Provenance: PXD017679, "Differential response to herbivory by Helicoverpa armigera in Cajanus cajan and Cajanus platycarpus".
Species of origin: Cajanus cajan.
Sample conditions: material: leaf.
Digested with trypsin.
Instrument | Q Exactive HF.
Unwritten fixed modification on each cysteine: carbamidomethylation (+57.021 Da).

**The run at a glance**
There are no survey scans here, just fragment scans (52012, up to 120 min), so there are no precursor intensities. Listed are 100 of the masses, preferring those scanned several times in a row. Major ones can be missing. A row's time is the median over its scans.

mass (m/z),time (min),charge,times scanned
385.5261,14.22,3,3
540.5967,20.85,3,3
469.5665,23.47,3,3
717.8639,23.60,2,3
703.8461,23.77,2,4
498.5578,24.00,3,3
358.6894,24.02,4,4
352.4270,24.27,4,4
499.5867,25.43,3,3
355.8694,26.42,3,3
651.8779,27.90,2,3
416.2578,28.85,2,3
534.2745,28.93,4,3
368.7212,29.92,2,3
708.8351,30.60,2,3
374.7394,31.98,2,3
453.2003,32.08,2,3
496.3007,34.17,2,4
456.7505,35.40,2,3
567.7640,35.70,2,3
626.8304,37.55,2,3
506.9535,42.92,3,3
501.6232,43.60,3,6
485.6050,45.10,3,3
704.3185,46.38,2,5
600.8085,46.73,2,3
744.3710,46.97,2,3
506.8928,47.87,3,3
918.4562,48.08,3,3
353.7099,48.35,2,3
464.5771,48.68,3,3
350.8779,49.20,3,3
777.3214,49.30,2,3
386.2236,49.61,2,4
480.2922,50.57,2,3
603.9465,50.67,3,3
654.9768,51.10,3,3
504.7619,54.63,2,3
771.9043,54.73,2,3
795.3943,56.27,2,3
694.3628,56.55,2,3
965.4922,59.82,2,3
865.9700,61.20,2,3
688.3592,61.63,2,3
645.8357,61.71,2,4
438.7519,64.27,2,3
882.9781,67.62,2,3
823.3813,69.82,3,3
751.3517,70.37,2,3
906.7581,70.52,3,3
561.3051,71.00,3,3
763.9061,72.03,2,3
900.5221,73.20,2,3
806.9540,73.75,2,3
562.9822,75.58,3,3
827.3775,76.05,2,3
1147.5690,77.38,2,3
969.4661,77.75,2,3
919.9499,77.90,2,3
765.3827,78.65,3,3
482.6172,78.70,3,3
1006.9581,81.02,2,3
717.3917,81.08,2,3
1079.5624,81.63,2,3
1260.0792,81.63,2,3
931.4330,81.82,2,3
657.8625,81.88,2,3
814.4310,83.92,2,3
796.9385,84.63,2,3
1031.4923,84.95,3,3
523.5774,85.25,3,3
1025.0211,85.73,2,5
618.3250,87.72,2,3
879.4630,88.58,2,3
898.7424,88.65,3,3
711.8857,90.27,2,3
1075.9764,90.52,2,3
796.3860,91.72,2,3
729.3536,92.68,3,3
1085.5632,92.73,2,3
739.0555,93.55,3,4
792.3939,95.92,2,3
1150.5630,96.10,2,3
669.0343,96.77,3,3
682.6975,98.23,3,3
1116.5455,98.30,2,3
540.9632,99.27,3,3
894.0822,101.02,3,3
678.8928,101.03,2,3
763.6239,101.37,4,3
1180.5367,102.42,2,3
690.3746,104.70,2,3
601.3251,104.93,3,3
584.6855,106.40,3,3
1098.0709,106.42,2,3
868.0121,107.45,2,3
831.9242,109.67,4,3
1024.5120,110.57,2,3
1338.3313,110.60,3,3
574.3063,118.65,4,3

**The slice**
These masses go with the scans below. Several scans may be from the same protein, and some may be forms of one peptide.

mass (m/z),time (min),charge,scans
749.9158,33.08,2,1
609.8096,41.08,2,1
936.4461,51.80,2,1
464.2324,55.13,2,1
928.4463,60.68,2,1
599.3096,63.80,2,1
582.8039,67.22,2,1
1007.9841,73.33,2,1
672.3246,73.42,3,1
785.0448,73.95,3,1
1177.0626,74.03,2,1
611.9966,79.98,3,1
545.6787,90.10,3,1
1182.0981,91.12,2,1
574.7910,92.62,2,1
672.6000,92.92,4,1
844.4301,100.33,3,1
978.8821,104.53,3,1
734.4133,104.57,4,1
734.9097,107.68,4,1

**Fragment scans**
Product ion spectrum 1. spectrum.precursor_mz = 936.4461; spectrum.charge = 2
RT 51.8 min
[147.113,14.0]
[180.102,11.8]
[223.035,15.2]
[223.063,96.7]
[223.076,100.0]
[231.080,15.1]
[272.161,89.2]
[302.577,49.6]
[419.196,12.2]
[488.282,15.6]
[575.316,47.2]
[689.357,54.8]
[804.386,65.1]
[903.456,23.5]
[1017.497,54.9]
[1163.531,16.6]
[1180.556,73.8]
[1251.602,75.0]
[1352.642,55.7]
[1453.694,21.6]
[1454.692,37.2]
Assigned peaks: 147.113 = y1 +K, 488.282 = y5, 575.316 = y6 +S, 689.357 = y7 +N, 804.386 = y8 +D, 903.456 = y9 +V, 1017.497 = y10 +N, 1180.556 = y11 +Y, 1251.602 = y12 +A, 1352.642 = y13 +T, 1453.694 = y14 +T, 272.161 = b3 +SAL, 419.196 = b4 +M(ox), 1163.531 = y11-NH3, 1454.692 = y14 isotope
Call: SALM(ox)TTAYNVDNSGGNIK
Confidence: secure
Source protein: Subtilisin-like protease (KK1_027735, A0A151S6P4)

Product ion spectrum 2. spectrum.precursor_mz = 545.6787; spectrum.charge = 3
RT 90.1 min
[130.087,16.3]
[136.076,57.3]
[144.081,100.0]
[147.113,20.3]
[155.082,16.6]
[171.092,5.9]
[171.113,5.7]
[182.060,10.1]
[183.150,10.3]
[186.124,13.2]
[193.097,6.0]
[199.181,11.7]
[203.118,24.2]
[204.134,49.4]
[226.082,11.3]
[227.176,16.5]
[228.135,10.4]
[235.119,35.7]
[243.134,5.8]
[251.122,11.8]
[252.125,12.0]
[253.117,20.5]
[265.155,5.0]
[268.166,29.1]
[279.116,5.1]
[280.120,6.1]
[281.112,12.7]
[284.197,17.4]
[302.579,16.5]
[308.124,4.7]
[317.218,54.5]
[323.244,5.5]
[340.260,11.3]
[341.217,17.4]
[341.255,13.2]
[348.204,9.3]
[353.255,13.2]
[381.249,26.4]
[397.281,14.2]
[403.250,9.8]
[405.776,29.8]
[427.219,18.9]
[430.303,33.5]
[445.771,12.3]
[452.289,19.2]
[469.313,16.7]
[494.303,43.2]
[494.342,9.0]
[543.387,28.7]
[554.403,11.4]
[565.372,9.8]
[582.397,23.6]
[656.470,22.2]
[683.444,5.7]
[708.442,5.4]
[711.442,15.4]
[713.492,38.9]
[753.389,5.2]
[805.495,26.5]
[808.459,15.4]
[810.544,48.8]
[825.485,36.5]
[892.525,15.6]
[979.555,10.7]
Assigned peaks: 147.113 = y1 +K, 204.134 = y2 +G, 317.218 = y3 +L, 430.303 = y4 +I, 543.387 = y5 +L, 656.470 = y6 +L, 713.492 = y7 +G, 810.544 = y8 +P, 405.776 = y8 2+, 341.255 = b3 +KLV, 469.313 = b4 +Q, 582.397 = b5 +I, 711.442 = b6 +E, 825.485 = b7 +N, 979.555 = b9 +PG, 130.087 = y1-NH3, 186.124 = y2-H2O, 323.244 = b3-H2O, 452.289 = b4-NH3, 565.372 = b5-NH3, 808.459 = b7-NH3, 554.403 = a5, 683.444 = a6, 155.082 = int(PG), 171.113 = int(GL), 199.181 = int(LL-CO), 227.176 = int(LL), 228.135 = int(VQ), 243.134 = int(IE), 268.166 = int(PGL), 284.197 = int(GLL), 340.260 = int(LLI), 341.217 = int(LVQ), 381.249 = int(PGLL), 397.281 = int(GLLI)
Call: KLVQIENPGLLILGK
Confidence: secure
Source protein: Electron transfer flavoprotein subunit beta (KK1_023215, A0A151T1D4)

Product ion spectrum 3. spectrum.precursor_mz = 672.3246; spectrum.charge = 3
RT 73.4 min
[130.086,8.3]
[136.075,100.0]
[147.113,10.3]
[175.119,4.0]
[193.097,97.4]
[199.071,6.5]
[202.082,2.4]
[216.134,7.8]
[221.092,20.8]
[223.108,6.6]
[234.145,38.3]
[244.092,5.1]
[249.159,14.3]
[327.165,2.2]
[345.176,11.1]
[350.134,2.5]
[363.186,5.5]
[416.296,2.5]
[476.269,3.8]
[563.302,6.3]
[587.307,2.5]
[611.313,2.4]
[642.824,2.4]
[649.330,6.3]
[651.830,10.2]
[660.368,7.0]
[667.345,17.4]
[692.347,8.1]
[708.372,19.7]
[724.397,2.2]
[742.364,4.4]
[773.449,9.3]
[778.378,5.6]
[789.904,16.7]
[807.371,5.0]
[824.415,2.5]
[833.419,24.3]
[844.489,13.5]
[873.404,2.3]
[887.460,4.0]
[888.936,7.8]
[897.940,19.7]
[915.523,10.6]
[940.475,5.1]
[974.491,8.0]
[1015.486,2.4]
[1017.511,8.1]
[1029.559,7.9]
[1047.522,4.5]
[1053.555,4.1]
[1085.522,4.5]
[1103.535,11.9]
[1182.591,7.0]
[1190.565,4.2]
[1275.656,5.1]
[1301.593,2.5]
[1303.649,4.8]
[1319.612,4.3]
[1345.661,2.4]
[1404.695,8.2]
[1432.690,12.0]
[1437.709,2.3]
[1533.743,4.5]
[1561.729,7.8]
Assigned peaks: -
Call: unknown

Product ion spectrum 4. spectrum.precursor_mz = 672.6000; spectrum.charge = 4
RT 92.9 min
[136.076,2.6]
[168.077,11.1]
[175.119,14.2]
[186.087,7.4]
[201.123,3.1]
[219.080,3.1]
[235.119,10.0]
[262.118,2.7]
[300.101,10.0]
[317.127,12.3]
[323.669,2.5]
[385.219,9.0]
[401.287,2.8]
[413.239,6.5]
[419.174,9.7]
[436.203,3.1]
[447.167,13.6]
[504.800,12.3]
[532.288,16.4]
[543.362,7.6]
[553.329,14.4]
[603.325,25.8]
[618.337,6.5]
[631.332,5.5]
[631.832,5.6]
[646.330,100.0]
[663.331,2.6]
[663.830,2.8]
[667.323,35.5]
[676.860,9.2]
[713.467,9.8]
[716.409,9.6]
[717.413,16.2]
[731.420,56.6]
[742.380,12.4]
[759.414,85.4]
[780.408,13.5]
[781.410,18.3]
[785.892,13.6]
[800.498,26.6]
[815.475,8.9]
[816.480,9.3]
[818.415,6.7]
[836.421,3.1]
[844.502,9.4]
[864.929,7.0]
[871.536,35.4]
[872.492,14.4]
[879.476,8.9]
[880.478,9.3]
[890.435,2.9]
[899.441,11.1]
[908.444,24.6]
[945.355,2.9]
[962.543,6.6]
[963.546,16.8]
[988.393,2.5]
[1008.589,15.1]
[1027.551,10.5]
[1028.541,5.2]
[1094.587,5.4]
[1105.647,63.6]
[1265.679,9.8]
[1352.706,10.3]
Assigned peaks: 175.119 = y1 +R, 401.287 = y3 +LL, 543.362 = y5 +AA, 713.467 = y7 +GI, 800.498 = y8 +S, 871.536 = y9 +A, 1008.589 = y10 +H, 504.800 = y10 2+, 1105.647 = y11 +P, 553.329 = y11 2+, 1265.679 = y12 +C, 1352.706 = y13 +S, 676.860 = y13 2+, 742.380 = y14 2+ +M, 785.892 = y15 2+ +S, 836.421 = y16 2+ +T, 864.929 = y17 2+ +G, 908.444 = y18 2+ +S, 385.219 = b3 +RVE, 532.288 = b4 +F, 646.330 = b5 +N, 323.669 = b5 2+, 759.414 = b6 +I, 872.492 = b7 +I, 899.441 = y18-H2O 2+, 618.337 = a5, 731.420 = a6, 844.502 = a7, 201.123 = int(IS), 219.080 = int(SM), 235.119 = int(PH), 262.118 = int(FN)
Call: RVEFNIISGTSMSCPHASGIAALLR
Confidence: secure
Source protein: Subtilisin-like protease (KK1_027735, A0A151S6P4)
Probably co-isolated: QGMFVIPFM(ox)TR/2 at m/z 671.84, with 186.087 = b2, 317.127 = b3, 667.323 = y5, 780.408 = y6, 879.476 = y7

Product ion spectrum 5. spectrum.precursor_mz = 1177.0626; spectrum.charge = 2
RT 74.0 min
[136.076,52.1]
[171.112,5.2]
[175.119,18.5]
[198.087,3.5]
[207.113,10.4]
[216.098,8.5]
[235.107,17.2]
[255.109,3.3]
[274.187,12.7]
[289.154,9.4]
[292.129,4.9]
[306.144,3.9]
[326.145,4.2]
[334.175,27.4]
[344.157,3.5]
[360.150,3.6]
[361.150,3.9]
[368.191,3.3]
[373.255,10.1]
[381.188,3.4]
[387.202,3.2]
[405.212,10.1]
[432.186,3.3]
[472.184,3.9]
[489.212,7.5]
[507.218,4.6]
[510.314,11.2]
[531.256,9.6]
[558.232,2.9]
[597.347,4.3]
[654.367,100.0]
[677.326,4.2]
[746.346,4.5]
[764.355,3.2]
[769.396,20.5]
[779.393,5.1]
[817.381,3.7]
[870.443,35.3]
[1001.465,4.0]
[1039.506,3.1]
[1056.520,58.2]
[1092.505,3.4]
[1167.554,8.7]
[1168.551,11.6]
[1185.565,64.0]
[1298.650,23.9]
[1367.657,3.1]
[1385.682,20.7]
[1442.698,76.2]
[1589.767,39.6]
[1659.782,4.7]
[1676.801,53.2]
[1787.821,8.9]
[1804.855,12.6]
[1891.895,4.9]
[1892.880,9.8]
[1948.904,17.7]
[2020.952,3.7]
Assigned peaks: 175.119 = y1 +R, 274.187 = y2 +V, 373.255 = y3 +V, 510.314 = y4 +H, 597.347 = y5 +S, 654.367 = y6 +G, 769.396 = y7 +D, 870.443 = y8 +T, 1056.520 = y9 +W, 1185.565 = y10 +E, 1298.650 = y11 +I, 1385.682 = y12 +S, 1442.698 = y13 +G, 1589.767 = y14 +F, 1676.801 = y15 +S, 1804.855 = y16 +Q, 1891.895 = y17 +S, 1948.904 = y18 +G, 171.112 = b2 +VA, 334.175 = b3 +Y, 405.212 = b4 +A, 677.326 = b7 +GSQ, 764.355 = b8 +S, 1168.551 = b12, 1167.554 = y10-H2O, 1367.657 = y12-H2O, 1659.782 = y15-NH3, 1787.821 = y16-NH3, 1001.465 = y19-H2O 2+, 387.202 = b4-H2O, 531.256 = b6-H2O, 746.346 = b8-H2O, 198.087 = int(SQ-H2O), 207.113 = int(AY-CO), 216.098 = int(SQ), 235.107 = int(AY), 292.129 = int(YAG), 306.144 = int(AYA), 344.157 = int(AGSQ), 360.150 = int(GSQS), 381.188 = int(GSHV), 136.076 = Imm-Y
Call: VAYAGSQSFGSIEWTDGSHVVR
Confidence: secure
Source protein: Subtilisin-like protease (KK1_027735, A0A151S6P4)

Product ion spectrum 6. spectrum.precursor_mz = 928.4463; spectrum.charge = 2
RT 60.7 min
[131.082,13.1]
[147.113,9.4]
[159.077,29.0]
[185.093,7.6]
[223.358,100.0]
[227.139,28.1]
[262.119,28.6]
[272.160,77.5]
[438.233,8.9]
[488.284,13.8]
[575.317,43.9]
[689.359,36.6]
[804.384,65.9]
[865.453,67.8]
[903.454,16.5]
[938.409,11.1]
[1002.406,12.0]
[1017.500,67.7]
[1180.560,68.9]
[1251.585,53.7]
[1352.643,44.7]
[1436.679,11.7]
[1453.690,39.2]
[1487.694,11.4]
Against scan 1, the neutral mass is about 16.00 Da lighter. Recurring here: that scan's y6, y7, y8, y9, y10, y11, y13 and y14.
Assigned peaks: 147.113 = y1 +K, 488.284 = y5, 575.317 = y6 +S, 689.359 = y7 +N, 804.384 = y8 +D, 903.454 = y9 +V, 1017.500 = y10 +N, 1180.560 = y11 +Y, 1352.643 = y13 +TA, 1453.690 = y14 +T, 159.077 = b2 +SA, 272.160 = b3 +L, 1436.679 = y14-NH3, 131.082 = a2
Call: SALMTTAYNVDNSGGNIK
Confidence: secure
Source protein: Subtilisin-like protease (KK1_027735, A0A151S6P4)

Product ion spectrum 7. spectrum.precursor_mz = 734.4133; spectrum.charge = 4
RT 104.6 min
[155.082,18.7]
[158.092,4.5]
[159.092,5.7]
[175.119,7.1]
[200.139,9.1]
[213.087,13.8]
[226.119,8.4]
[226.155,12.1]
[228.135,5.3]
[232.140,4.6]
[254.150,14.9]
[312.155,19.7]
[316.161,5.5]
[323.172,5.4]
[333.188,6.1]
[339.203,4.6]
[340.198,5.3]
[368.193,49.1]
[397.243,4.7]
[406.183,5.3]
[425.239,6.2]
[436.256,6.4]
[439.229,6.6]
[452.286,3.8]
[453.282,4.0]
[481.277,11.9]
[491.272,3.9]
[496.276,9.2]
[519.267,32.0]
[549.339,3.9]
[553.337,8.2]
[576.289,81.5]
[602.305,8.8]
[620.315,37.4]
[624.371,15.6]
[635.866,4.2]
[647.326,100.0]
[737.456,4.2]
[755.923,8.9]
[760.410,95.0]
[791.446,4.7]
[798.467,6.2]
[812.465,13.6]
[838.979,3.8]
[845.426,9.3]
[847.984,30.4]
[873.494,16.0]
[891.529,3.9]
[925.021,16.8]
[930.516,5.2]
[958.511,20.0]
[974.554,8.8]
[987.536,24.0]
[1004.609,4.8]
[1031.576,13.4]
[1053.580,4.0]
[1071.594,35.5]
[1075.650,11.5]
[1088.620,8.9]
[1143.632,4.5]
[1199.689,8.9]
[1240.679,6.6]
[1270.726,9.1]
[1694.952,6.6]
Assigned peaks: 175.119 = y1 +R, 232.140 = y2 +G, 333.188 = y3 +T, 576.289 = y5 +GW, 647.326 = y6 +A, 760.410 = y7 +L, 873.494 = y8 +I, 987.536 = y9 +N, 1143.632 = y11 +GV, 1240.679 = y12 +P, 155.082 = b2 +GP, 406.183 = b4 +NH, 519.267 = b5 +L, 620.315 = b6 +T, 845.426 = b8 +PQ, 958.511 = b9 +I, 1071.594 = b10 +L, 1199.689 = b11 +K, 755.923 = b14 2+ +PDV, 812.465 = b15 2+ +I, 1694.952 = b16 +A, 847.984 = b16 2+, 925.021 = b18 2+ +PG, 974.554 = b19 2+ +V, 1031.576 = b20 2+ +N, 158.092 = y1-NH3, 316.161 = y3-NH3, 602.305 = b6-H2O, 1053.580 = b10-H2O, 838.979 = b16-H2O 2+, 491.272 = a5, 930.516 = a9, 200.139 = int(NI-CO), 213.087 = int(PD), 226.119 = int(PQ), 226.155 = int(KP), 228.135 = int(NI), 254.150 = int(PGV), 312.155 = int(PDV), 339.203 = int(PQI), 368.193 = int(PGVN), 425.239 = int(PDVI), 452.286 = int(PQIL), 481.277 = int(PGVNI), 496.276 = int(PDVIA), 159.092 = Imm-W
Call: GPNHLTPQILKPDVIAPGVNILAGWTGR
Confidence: secure
Source protein: Subtilisin-like protease (KK1_027735, A0A151S6P4)

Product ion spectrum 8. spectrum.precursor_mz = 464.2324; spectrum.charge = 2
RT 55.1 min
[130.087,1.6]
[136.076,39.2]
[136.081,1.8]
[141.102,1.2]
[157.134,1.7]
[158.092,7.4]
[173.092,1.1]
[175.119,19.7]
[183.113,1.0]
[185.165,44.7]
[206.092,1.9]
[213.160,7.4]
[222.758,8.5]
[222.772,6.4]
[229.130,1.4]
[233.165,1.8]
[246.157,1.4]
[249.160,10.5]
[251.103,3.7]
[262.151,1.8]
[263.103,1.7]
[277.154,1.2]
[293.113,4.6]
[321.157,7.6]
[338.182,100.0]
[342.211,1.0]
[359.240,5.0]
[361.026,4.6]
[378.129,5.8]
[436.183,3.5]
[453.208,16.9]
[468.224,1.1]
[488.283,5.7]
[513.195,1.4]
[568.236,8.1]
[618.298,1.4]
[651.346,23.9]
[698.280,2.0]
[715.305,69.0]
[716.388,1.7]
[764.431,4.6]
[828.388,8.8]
Assigned peaks: 175.119 = y1 +R, 338.182 = y2 +Y, 453.208 = y3 +D, 568.236 = y4 +D, 715.305 = y5 +F, 828.388 = y6 +I, 213.160 = b2 +VI, 158.092 = y1-NH3, 321.157 = y2-NH3, 436.183 = y3-NH3, 698.280 = y5-NH3, 185.165 = a2, 263.103 = int(FD), 378.129 = int(FDD), 136.076 = Imm-Y
Call: VIFDDYR
Confidence: secure
Source protein: dolichyl-diphosphooligosaccharide--protein glycotransferase (KK1_010669, A0A151TWH7)

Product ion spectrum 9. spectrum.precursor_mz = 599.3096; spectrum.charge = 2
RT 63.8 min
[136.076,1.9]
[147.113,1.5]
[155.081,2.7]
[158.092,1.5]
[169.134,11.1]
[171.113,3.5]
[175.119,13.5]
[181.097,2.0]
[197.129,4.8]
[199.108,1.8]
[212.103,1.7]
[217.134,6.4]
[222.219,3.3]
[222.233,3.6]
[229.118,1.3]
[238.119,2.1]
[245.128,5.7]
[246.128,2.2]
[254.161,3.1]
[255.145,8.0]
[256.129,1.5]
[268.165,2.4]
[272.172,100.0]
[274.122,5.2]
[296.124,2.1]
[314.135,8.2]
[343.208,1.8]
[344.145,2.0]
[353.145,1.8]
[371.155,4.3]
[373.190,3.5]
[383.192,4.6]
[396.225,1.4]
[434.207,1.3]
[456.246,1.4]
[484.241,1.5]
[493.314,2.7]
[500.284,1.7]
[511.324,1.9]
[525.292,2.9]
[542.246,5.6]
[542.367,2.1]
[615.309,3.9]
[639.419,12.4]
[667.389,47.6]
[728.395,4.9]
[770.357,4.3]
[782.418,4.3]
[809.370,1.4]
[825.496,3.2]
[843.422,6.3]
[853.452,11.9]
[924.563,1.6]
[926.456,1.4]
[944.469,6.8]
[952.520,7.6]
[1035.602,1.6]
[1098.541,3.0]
Assigned peaks: 175.119 = y1 +R, 272.172 = y2 +P, 500.284 = y4 +LD, 615.309 = y5 +D, 728.395 = y6 +L, 843.422 = y7 +D, 944.469 = y8 +T, 1098.541 = y10 +GP, 926.456 = b9, 158.092 = y1-NH3, 254.161 = y2-H2O, 255.145 = y2-NH3, 155.081 = int(GP), 171.113 = int(PT-CO), 181.097 = int(PT-H2O), 199.108 = int(PT), 229.118 = int(DL), 238.119 = int(GPT-H2O), 256.129 = int(GPT), 296.124 = int(PTD-H2O), 314.135 = int(PTD), 344.145 = int(DLD), 371.155 = int(GPTD), 542.246 = int(PTDLD)
Call: VGPTDLDLDPR
Confidence: secure
Source protein: Subtilisin-like protease (KK1_027735, A0A151S6P4)
Probably co-isolated: FPVADPNLAPR/2 at m/z 598.82, with 245.128 = b2, 343.208 = y3, 667.389 = y6, 782.418 = y7, 853.452 = y8, 952.520 = y9

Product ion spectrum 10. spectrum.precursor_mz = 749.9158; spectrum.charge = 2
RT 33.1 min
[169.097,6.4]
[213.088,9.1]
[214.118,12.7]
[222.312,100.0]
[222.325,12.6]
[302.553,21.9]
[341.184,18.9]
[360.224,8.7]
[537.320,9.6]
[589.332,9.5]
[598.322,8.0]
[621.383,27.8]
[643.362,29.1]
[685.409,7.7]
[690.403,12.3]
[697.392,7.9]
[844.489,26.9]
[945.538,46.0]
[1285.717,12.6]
Assigned peaks: 360.224 = y3 +NVK, 589.332 = y5 +TQ, 844.489 = y8 +GVV, 945.538 = y9 +T, 537.320 = y10 2+ +K, 1285.717 = y12 +PD, 643.362 = y12 2+, 214.118 = b2 +VN, 341.184 = int(PDK), 598.322 = int(PDKTGV)
Call: VNPDKTGVVTQNVK
Confidence: probable
Source protein: Electron transfer flavoprotein subunit beta (KK1_023215, A0A151T1D4)

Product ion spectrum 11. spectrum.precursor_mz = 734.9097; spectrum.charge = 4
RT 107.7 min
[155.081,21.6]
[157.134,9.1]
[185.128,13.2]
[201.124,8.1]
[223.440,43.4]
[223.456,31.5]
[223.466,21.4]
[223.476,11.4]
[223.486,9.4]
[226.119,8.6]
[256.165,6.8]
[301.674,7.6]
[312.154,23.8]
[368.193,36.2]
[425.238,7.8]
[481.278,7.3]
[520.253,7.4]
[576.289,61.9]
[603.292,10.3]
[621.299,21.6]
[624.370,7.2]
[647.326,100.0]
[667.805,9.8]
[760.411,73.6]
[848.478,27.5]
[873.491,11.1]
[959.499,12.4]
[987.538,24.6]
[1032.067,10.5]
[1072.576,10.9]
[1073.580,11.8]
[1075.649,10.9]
Assigned peaks: 576.289 = y5, 647.326 = y6 +A, 760.411 = y7 +L, 873.491 = y8 +I, 987.538 = y9 +N, 155.081 = b2 +GP, 520.253 = b5 +N(deam)HL, 621.299 = b6 +T, 959.499 = b9 +PQI, 1072.576 = b10 +L, 848.478 = b16 2+, 1032.067 = b20 2+, 603.292 = b6-H2O, 157.134 = int(IA-CO), 185.128 = int(IA), 226.119 = int(PQ), 312.154 = int(PDV), 368.193 = int(PGVN), 425.238 = int(PDVI), 481.278 = int(PGVNI), 1073.580 = b10 isotope
Call: GPN(deam)HLTPQILKPDVIAPGVNILAGWTGR with an M+1 precursor
Confidence: probable
Source protein: Subtilisin-like protease (KK1_027735, A0A151S6P4)

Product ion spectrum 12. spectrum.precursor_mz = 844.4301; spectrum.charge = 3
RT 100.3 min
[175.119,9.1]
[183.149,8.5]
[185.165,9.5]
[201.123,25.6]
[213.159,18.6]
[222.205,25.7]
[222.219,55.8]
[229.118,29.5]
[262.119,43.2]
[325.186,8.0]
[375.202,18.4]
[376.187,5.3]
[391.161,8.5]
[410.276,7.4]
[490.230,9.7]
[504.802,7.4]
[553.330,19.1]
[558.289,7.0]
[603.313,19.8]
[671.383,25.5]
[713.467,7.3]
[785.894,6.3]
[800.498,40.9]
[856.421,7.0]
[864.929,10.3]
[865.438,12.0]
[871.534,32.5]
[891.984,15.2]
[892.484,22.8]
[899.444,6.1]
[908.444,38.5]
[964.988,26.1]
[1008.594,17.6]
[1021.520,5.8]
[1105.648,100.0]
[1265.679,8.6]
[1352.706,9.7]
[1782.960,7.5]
Against scan 4, this peptide measures about 156.10 Da lighter. Shared peaks include that scan's y10 2+, y11, y11 2+, y12, y13, y15 2+, y17 2+ and y18 2+. Moved by the same mass: that scan's b3 to 229.118 (b2 here), b4 to 376.187 (b3 here), b5 to 490.230 (b4 here), b6 to 603.313 (b5 here).
Assigned peaks: 175.119 = y1 +R, 713.467 = y7, 800.498 = y8 +S, 871.534 = y9 +A, 1008.594 = y10 +H, 504.802 = y10 2+, 1105.648 = y11 +P, 553.330 = y11 2+, 1265.679 = y12 +C, 1352.706 = y13 +S, 785.894 = y15 2+ +SM, 864.929 = y17 2+ +GT, 908.444 = y18 2+ +S, 964.988 = y19 2+ +I, 1021.520 = y20 2+ +I, 229.118 = b2 +VE, 376.187 = b3 +F, 490.230 = b4 +N, 603.313 = b5 +I, 856.421 = y17-NH3 2+, 899.444 = y18-H2O 2+, 201.123 = a2, 262.119 = int(FN), 375.202 = int(FNI), 391.161 = int(EFN), 865.438 = y17 2+ isotope
Call: VEFNIISGTSMSCPHASGIAALLR
Confidence: secure
Source protein: Subtilisin-like protease (KK1_027735, A0A151S6P4)

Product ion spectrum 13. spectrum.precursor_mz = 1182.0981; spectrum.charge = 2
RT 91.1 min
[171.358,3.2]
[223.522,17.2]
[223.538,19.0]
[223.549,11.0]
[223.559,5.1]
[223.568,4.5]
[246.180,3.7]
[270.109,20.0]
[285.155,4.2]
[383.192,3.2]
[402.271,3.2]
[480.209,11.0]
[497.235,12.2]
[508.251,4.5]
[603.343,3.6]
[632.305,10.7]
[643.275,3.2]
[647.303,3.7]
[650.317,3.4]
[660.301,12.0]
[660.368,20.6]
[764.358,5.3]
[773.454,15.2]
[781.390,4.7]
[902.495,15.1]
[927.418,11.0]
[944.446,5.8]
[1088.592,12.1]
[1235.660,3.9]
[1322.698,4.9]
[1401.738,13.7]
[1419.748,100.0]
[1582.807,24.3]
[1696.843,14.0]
Assigned peaks: 246.180 = y2 +VK, 402.271 = y4 +GV, 603.343 = y7 +GGS, 660.368 = y8 +G, 773.454 = y9 +L, 902.495 = y10 +E, 1088.592 = y12 +SV, 1235.660 = y13 +F, 1322.698 = y14 +S, 1419.748 = y15 +P, 1582.807 = y16 +Y, 1696.843 = y17 +N, 285.155 = b3 +LGN, 781.390 = b8, 944.446 = b9 +Y, 1401.738 = y15-H2O, 650.317 = b7-NH3, 764.358 = b8-NH3, 927.418 = b9-NH3, 270.109 = int(PGD), 383.192 = int(PGDL), 497.235 = int(PGDLN), 647.303 = int(PSFSVE), 660.301 = int(PGDLNY)
Call: LGNPGDLNYPSFSVELGGGSGVVK
Confidence: secure
Source protein: Subtilisin-like protease (KK1_027735, A0A151S6P4)

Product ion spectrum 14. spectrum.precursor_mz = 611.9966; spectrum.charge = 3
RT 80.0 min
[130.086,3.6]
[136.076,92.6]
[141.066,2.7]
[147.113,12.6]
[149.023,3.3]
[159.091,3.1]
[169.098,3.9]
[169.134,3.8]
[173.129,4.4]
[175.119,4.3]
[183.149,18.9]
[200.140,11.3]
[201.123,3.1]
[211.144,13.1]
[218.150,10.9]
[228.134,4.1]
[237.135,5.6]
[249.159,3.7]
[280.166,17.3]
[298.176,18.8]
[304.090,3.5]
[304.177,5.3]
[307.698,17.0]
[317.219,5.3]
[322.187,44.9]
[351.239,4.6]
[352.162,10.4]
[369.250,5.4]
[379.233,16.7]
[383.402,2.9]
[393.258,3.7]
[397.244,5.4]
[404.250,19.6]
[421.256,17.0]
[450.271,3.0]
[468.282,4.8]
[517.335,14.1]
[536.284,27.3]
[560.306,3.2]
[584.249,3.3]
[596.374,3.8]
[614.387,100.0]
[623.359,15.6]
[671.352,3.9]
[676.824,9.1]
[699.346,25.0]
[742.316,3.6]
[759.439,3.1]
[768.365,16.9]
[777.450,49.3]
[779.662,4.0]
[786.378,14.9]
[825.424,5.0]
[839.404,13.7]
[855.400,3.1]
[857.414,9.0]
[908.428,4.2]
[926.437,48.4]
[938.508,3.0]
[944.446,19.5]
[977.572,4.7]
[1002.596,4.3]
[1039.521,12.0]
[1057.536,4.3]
Assigned peaks: -
Call: none found

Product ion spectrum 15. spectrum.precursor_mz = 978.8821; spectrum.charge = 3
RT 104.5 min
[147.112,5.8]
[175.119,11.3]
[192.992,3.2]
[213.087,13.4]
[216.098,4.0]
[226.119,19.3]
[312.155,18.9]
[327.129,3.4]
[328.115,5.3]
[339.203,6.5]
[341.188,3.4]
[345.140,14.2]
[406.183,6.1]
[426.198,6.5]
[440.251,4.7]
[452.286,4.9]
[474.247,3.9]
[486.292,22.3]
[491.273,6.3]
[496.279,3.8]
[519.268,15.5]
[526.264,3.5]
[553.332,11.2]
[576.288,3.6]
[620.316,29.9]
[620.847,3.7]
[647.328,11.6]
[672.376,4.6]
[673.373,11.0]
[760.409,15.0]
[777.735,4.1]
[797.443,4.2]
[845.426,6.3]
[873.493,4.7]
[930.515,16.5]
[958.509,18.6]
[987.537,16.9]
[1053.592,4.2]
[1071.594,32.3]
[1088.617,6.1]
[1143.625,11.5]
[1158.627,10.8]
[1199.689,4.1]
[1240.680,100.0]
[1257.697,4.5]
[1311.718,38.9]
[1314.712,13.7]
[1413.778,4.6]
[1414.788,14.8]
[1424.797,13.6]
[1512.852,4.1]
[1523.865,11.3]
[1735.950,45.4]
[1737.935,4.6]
The same neutral mass as scan 7, in a different charge state and at about the same time. The peaks in common include that scan's y1, y5, y6, y7, y8, y9, y11 and y12.
Assigned peaks: 175.119 = y1 +R, 576.288 = y5, 647.328 = y6 +A, 760.409 = y7 +L, 873.493 = y8 +I, 987.537 = y9 +N, 1143.625 = y11 +GV, 1240.680 = y12 +P, 620.847 = y12 2+, 1311.718 = y13 +A, 1424.797 = y14 +I, 1523.865 = y15 +V, 1735.950 = y17 +PD, 406.183 = b4, 519.268 = b5 +L, 620.316 = b6 +T, 845.426 = b8 +PQ, 958.509 = b9 +I, 1071.594 = b10 +L, 1199.689 = b11 +K, 1053.592 = b10-H2O, 491.273 = a5, 930.515 = a9, 213.087 = int(PD), 226.119 = int(PQ), 312.155 = int(PDV), 339.203 = int(PQI), 440.251 = int(LTPQ), 452.286 = int(PQIL), 496.279 = int(PDVIA)
Call: GPNHLTPQILKPDVIAPGVNILAGWTGR
Confidence: secure
Source protein: Subtilisin-like protease (KK1_027735, A0A151S6P4)

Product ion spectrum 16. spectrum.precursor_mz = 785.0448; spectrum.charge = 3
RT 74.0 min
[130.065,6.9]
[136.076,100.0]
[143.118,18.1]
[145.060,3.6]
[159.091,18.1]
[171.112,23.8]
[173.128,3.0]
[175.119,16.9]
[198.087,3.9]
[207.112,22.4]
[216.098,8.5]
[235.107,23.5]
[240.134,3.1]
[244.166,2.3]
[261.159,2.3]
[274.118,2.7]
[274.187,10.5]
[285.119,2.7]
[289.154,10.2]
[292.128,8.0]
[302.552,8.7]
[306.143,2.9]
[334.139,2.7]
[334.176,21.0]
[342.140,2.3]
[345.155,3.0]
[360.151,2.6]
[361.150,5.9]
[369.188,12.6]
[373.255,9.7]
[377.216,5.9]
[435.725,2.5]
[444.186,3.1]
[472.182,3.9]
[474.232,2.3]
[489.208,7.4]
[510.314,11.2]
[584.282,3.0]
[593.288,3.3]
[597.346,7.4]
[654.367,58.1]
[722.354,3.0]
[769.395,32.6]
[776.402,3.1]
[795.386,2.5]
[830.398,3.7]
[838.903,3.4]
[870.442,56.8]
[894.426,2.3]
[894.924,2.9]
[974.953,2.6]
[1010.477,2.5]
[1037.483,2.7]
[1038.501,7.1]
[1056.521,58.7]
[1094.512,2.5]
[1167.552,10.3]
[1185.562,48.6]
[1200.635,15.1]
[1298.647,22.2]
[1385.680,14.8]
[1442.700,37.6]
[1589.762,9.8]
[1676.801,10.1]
Same neutral mass as scan 5, in a different charge state and at about the same time. Recurring here: that scan's y8, y9, y10, y11, y12, y13, y14 and y15.
Assigned peaks: 175.119 = y1 +R, 274.187 = y2 +V, 373.255 = y3 +V, 510.314 = y4 +H, 597.346 = y5 +S, 654.367 = y6 +G, 769.395 = y7 +D, 870.442 = y8 +T, 435.725 = y8 2+, 1056.521 = y9 +W, 1185.562 = y10 +E, 593.288 = y10 2+, 1298.647 = y11 +I, 1385.680 = y12 +S, 1442.700 = y13 +G, 1589.762 = y14 +F, 795.386 = y14 2+, 1676.801 = y15 +S, 838.903 = y15 2+, 974.953 = y18 2+ +GSQ, 1010.477 = y19 2+ +A, 171.112 = b2 +VA, 334.176 = b3 +Y, 1038.501 = y9-H2O, 1167.552 = y10-H2O, 584.282 = y10-H2O 2+, 830.398 = y15-NH3 2+, 894.426 = y16-NH3 2+, 143.118 = a2, 145.060 = int(GS), 198.087 = int(SQ-H2O), 207.112 = int(AY-CO), 216.098 = int(SQ), 235.107 = int(AY), 292.128 = int(YAG), 306.143 = int(AYA), 360.151 = int(GSQS), 136.076 = Imm-Y, 159.091 = Imm-W, 894.924 = y16-NH3 2+ isotope
Call: VAYAGSQSFGSIEWTDGSHVVR
Confidence: secure
Source protein: Subtilisin-like protease (KK1_027735, A0A151S6P4)

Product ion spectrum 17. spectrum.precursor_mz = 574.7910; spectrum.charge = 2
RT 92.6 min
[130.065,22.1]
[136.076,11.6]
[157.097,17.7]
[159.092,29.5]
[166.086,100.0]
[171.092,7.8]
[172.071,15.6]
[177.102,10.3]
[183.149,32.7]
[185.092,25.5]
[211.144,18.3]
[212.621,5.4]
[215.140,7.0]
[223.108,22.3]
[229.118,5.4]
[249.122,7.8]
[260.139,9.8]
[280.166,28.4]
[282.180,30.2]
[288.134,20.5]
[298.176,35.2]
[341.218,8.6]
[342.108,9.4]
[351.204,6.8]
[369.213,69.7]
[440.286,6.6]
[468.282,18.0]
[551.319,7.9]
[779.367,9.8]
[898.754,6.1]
Assigned peaks: 166.086 = y1 +F, 223.108 = y2 +G, 185.092 = b2 +SP, 298.176 = b3 +I, 369.213 = b4 +A, 468.282 = b5 +V, 280.166 = b3-H2O, 351.204 = b4-H2O, 551.319 = b6-H2O, 157.097 = a2, 341.218 = a4, 440.286 = a5, 172.071 = int(NG), 183.149 = int(PI-CO), 211.144 = int(PI), 260.139 = int(TW-CO), 282.180 = int(PIA), 288.134 = int(TW), 159.092 = Imm-W
Call: SPIAVTWNGGF
Confidence: secure
Source protein: Subtilisin-like protease (KK1_027735, A0A151S6P4)

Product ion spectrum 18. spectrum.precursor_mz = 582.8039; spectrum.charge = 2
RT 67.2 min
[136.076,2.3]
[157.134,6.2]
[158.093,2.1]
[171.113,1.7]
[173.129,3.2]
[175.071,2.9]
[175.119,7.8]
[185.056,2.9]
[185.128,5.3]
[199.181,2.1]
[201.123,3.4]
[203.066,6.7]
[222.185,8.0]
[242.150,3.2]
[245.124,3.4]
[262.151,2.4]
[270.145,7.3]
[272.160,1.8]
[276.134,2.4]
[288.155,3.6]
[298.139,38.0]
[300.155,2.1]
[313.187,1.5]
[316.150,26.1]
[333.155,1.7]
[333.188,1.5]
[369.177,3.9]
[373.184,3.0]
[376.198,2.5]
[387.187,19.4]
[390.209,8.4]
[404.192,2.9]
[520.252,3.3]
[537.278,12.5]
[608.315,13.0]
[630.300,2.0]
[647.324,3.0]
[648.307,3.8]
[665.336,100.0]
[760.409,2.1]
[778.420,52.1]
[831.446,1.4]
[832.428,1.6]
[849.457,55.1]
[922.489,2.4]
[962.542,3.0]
Assigned peaks: 175.119 = y1 +R, 262.151 = y2 +S, 333.188 = y3 +A, 390.209 = y4 +G, 537.278 = y5 +F, 608.315 = y6 +A, 665.336 = y7 +G, 778.420 = y8 +I, 849.457 = y9 +A, 962.542 = y10 +I, 203.066 = b2 +DS, 316.150 = b3 +I, 387.187 = b4 +A, 158.093 = y1-NH3, 245.124 = y2-NH3, 373.184 = y4-NH3, 520.252 = y5-NH3, 647.324 = y7-H2O, 648.307 = y7-NH3, 760.409 = y8-H2O, 831.446 = y9-H2O, 185.056 = b2-H2O, 298.139 = b3-H2O, 369.177 = b4-H2O, 175.071 = a2, 288.155 = a3, 157.134 = int(IA-CO), 171.113 = int(IG), 173.129 = int(SI-CO), 185.128 = int(IA), 201.123 = int(SI), 242.150 = int(AIG), 272.160 = int(SIA), 276.134 = int(GAF), 313.187 = int(AIGA), 333.155 = int(GAFG)
Call: DSIAIGAFGASR
Confidence: secure
Source protein: Subtilisin-like protease (KK1_027735, A0A151S6P4)

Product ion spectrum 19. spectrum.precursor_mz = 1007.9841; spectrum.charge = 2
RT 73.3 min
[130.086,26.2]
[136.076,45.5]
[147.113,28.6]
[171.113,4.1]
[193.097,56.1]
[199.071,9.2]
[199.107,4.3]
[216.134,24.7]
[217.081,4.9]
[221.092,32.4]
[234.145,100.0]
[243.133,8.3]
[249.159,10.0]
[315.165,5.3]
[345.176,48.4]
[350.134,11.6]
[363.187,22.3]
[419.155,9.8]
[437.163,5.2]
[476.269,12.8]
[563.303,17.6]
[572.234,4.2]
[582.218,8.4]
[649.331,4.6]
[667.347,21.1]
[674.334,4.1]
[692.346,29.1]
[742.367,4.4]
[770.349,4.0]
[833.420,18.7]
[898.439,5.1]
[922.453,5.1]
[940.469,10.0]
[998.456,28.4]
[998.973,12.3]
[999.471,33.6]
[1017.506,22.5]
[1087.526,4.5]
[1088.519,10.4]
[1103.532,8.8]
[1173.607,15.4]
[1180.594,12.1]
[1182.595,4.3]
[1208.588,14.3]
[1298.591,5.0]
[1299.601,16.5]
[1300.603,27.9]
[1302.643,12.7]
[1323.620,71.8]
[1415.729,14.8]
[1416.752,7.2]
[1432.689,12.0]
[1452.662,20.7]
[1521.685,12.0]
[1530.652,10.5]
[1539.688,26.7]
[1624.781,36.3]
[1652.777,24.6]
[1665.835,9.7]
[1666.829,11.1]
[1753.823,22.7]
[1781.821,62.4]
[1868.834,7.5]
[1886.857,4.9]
Assigned peaks: -
Call: not identified

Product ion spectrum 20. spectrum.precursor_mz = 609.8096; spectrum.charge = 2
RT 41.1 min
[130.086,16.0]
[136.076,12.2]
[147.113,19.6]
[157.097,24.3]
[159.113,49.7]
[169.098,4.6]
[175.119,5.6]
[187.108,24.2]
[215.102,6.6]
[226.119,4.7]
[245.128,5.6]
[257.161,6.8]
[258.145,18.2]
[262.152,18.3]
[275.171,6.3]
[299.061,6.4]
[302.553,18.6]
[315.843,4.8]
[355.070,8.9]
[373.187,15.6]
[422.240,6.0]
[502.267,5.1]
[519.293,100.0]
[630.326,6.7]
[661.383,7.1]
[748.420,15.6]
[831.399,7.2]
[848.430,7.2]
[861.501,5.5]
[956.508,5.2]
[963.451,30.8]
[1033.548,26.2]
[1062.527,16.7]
Assigned peaks: 147.113 = y1 +K, 275.171 = y2 +Q, 422.240 = y3 +F, 519.293 = y4 +P, 848.430 = y7 +NSQ, 963.451 = y8 +D, 1062.527 = y9 +V, 157.097 = b2 +GV, 130.086 = y1-NH3, 257.161 = y2-H2O, 258.145 = y2-NH3, 502.267 = y4-NH3, 630.326 = y5-NH3, 831.399 = y7-NH3, 187.108 = int(VD-CO), 215.102 = int(VD), 226.119 = int(QP), 245.128 = int(PF), 373.187 = int(QPF)
Call: GVVDNSQPFQK
Confidence: secure
Source protein: dolichyl-diphosphooligosaccharide--protein glycotransferase (KK1_010669, A0A151TWH7)

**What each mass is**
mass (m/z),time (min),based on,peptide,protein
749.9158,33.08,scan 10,VNPDKTGVVTQNVK,Electron transfer flavoprotein subunit beta (A0A151T1D4)
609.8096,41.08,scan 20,GVVDNSQPFQK,dolichyl-diphosphooligosaccharide--protein glycotransferase (A0A151TWH7)
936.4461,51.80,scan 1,SALM(ox)TTAYNVDNSGGNIK,Subtilisin-like protease (A0A151S6P4)
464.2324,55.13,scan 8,VIFDDYR,dolichyl-diphosphooligosaccharide--protein glycotransferase (A0A151TWH7)
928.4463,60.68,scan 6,SALMTTAYNVDNSGGNIK,Subtilisin-like protease (A0A151S6P4)
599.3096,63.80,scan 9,VGPTDLDLDPR,Subtilisin-like protease (A0A151S6P4)
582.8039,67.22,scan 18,DSIAIGAFGASR,Subtilisin-like protease (A0A151S6P4)
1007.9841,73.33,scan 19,no label,-
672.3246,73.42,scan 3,no label,-
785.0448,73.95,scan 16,VAYAGSQSFGSIEWTDGSHVVR,Subtilisin-like protease (A0A151S6P4)
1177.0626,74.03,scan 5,VAYAGSQSFGSIEWTDGSHVVR,Subtilisin-like protease (A0A151S6P4)
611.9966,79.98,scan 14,no label,-
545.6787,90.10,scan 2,KLVQIENPGLLILGK,Electron transfer flavoprotein subunit beta (A0A151T1D4)
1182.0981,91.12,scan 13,LGNPGDLNYPSFSVELGGGSGVVK,Subtilisin-like protease (A0A151S6P4)
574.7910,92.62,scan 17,SPIAVTWNGGF,Subtilisin-like protease (A0A151S6P4)
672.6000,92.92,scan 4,RVEFNIISGTSMSCPHASGIAALLR,Subtilisin-like protease (A0A151S6P4)
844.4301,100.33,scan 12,VEFNIISGTSMSCPHASGIAALLR,Subtilisin-like protease (A0A151S6P4)
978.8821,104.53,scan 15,GPNHLTPQILKPDVIAPGVNILAGWTGR,Subtilisin-like protease (A0A151S6P4)
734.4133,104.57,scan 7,GPNHLTPQILKPDVIAPGVNILAGWTGR,Subtilisin-like protease (A0A151S6P4)
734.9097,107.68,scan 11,GPN(deam)HLTPQILKPDVIAPGVNILAGWTGR with an M+1 precursor,Subtilisin-like protease (A0A151S6P4)

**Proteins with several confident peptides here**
- Scans 1, 4, 5, 6, 7, 9, 11, 12, 13, 15, 16, 17 and 18: 9 peptides of Subtilisin-like protease (KK1_027735, A0A151S6P4). These scans cover residues 291-302, 489-552, 565-582, 653-676 and 729-761 of its 765 residues.
- Scans 2 and 10: 2 peptides of Electron transfer flavoprotein subunit beta (KK1_023215, A0A151T1D4). These scans cover residues 21-34 and 105-119 of its 253 residues.
- Scans 8 and 20: 2 peptides of dolichyl-diphosphooligosaccharide--protein glycotransferase (KK1_010669, A0A151TWH7). These scans cover residues 412-422 and 468-474 of its 666 residues.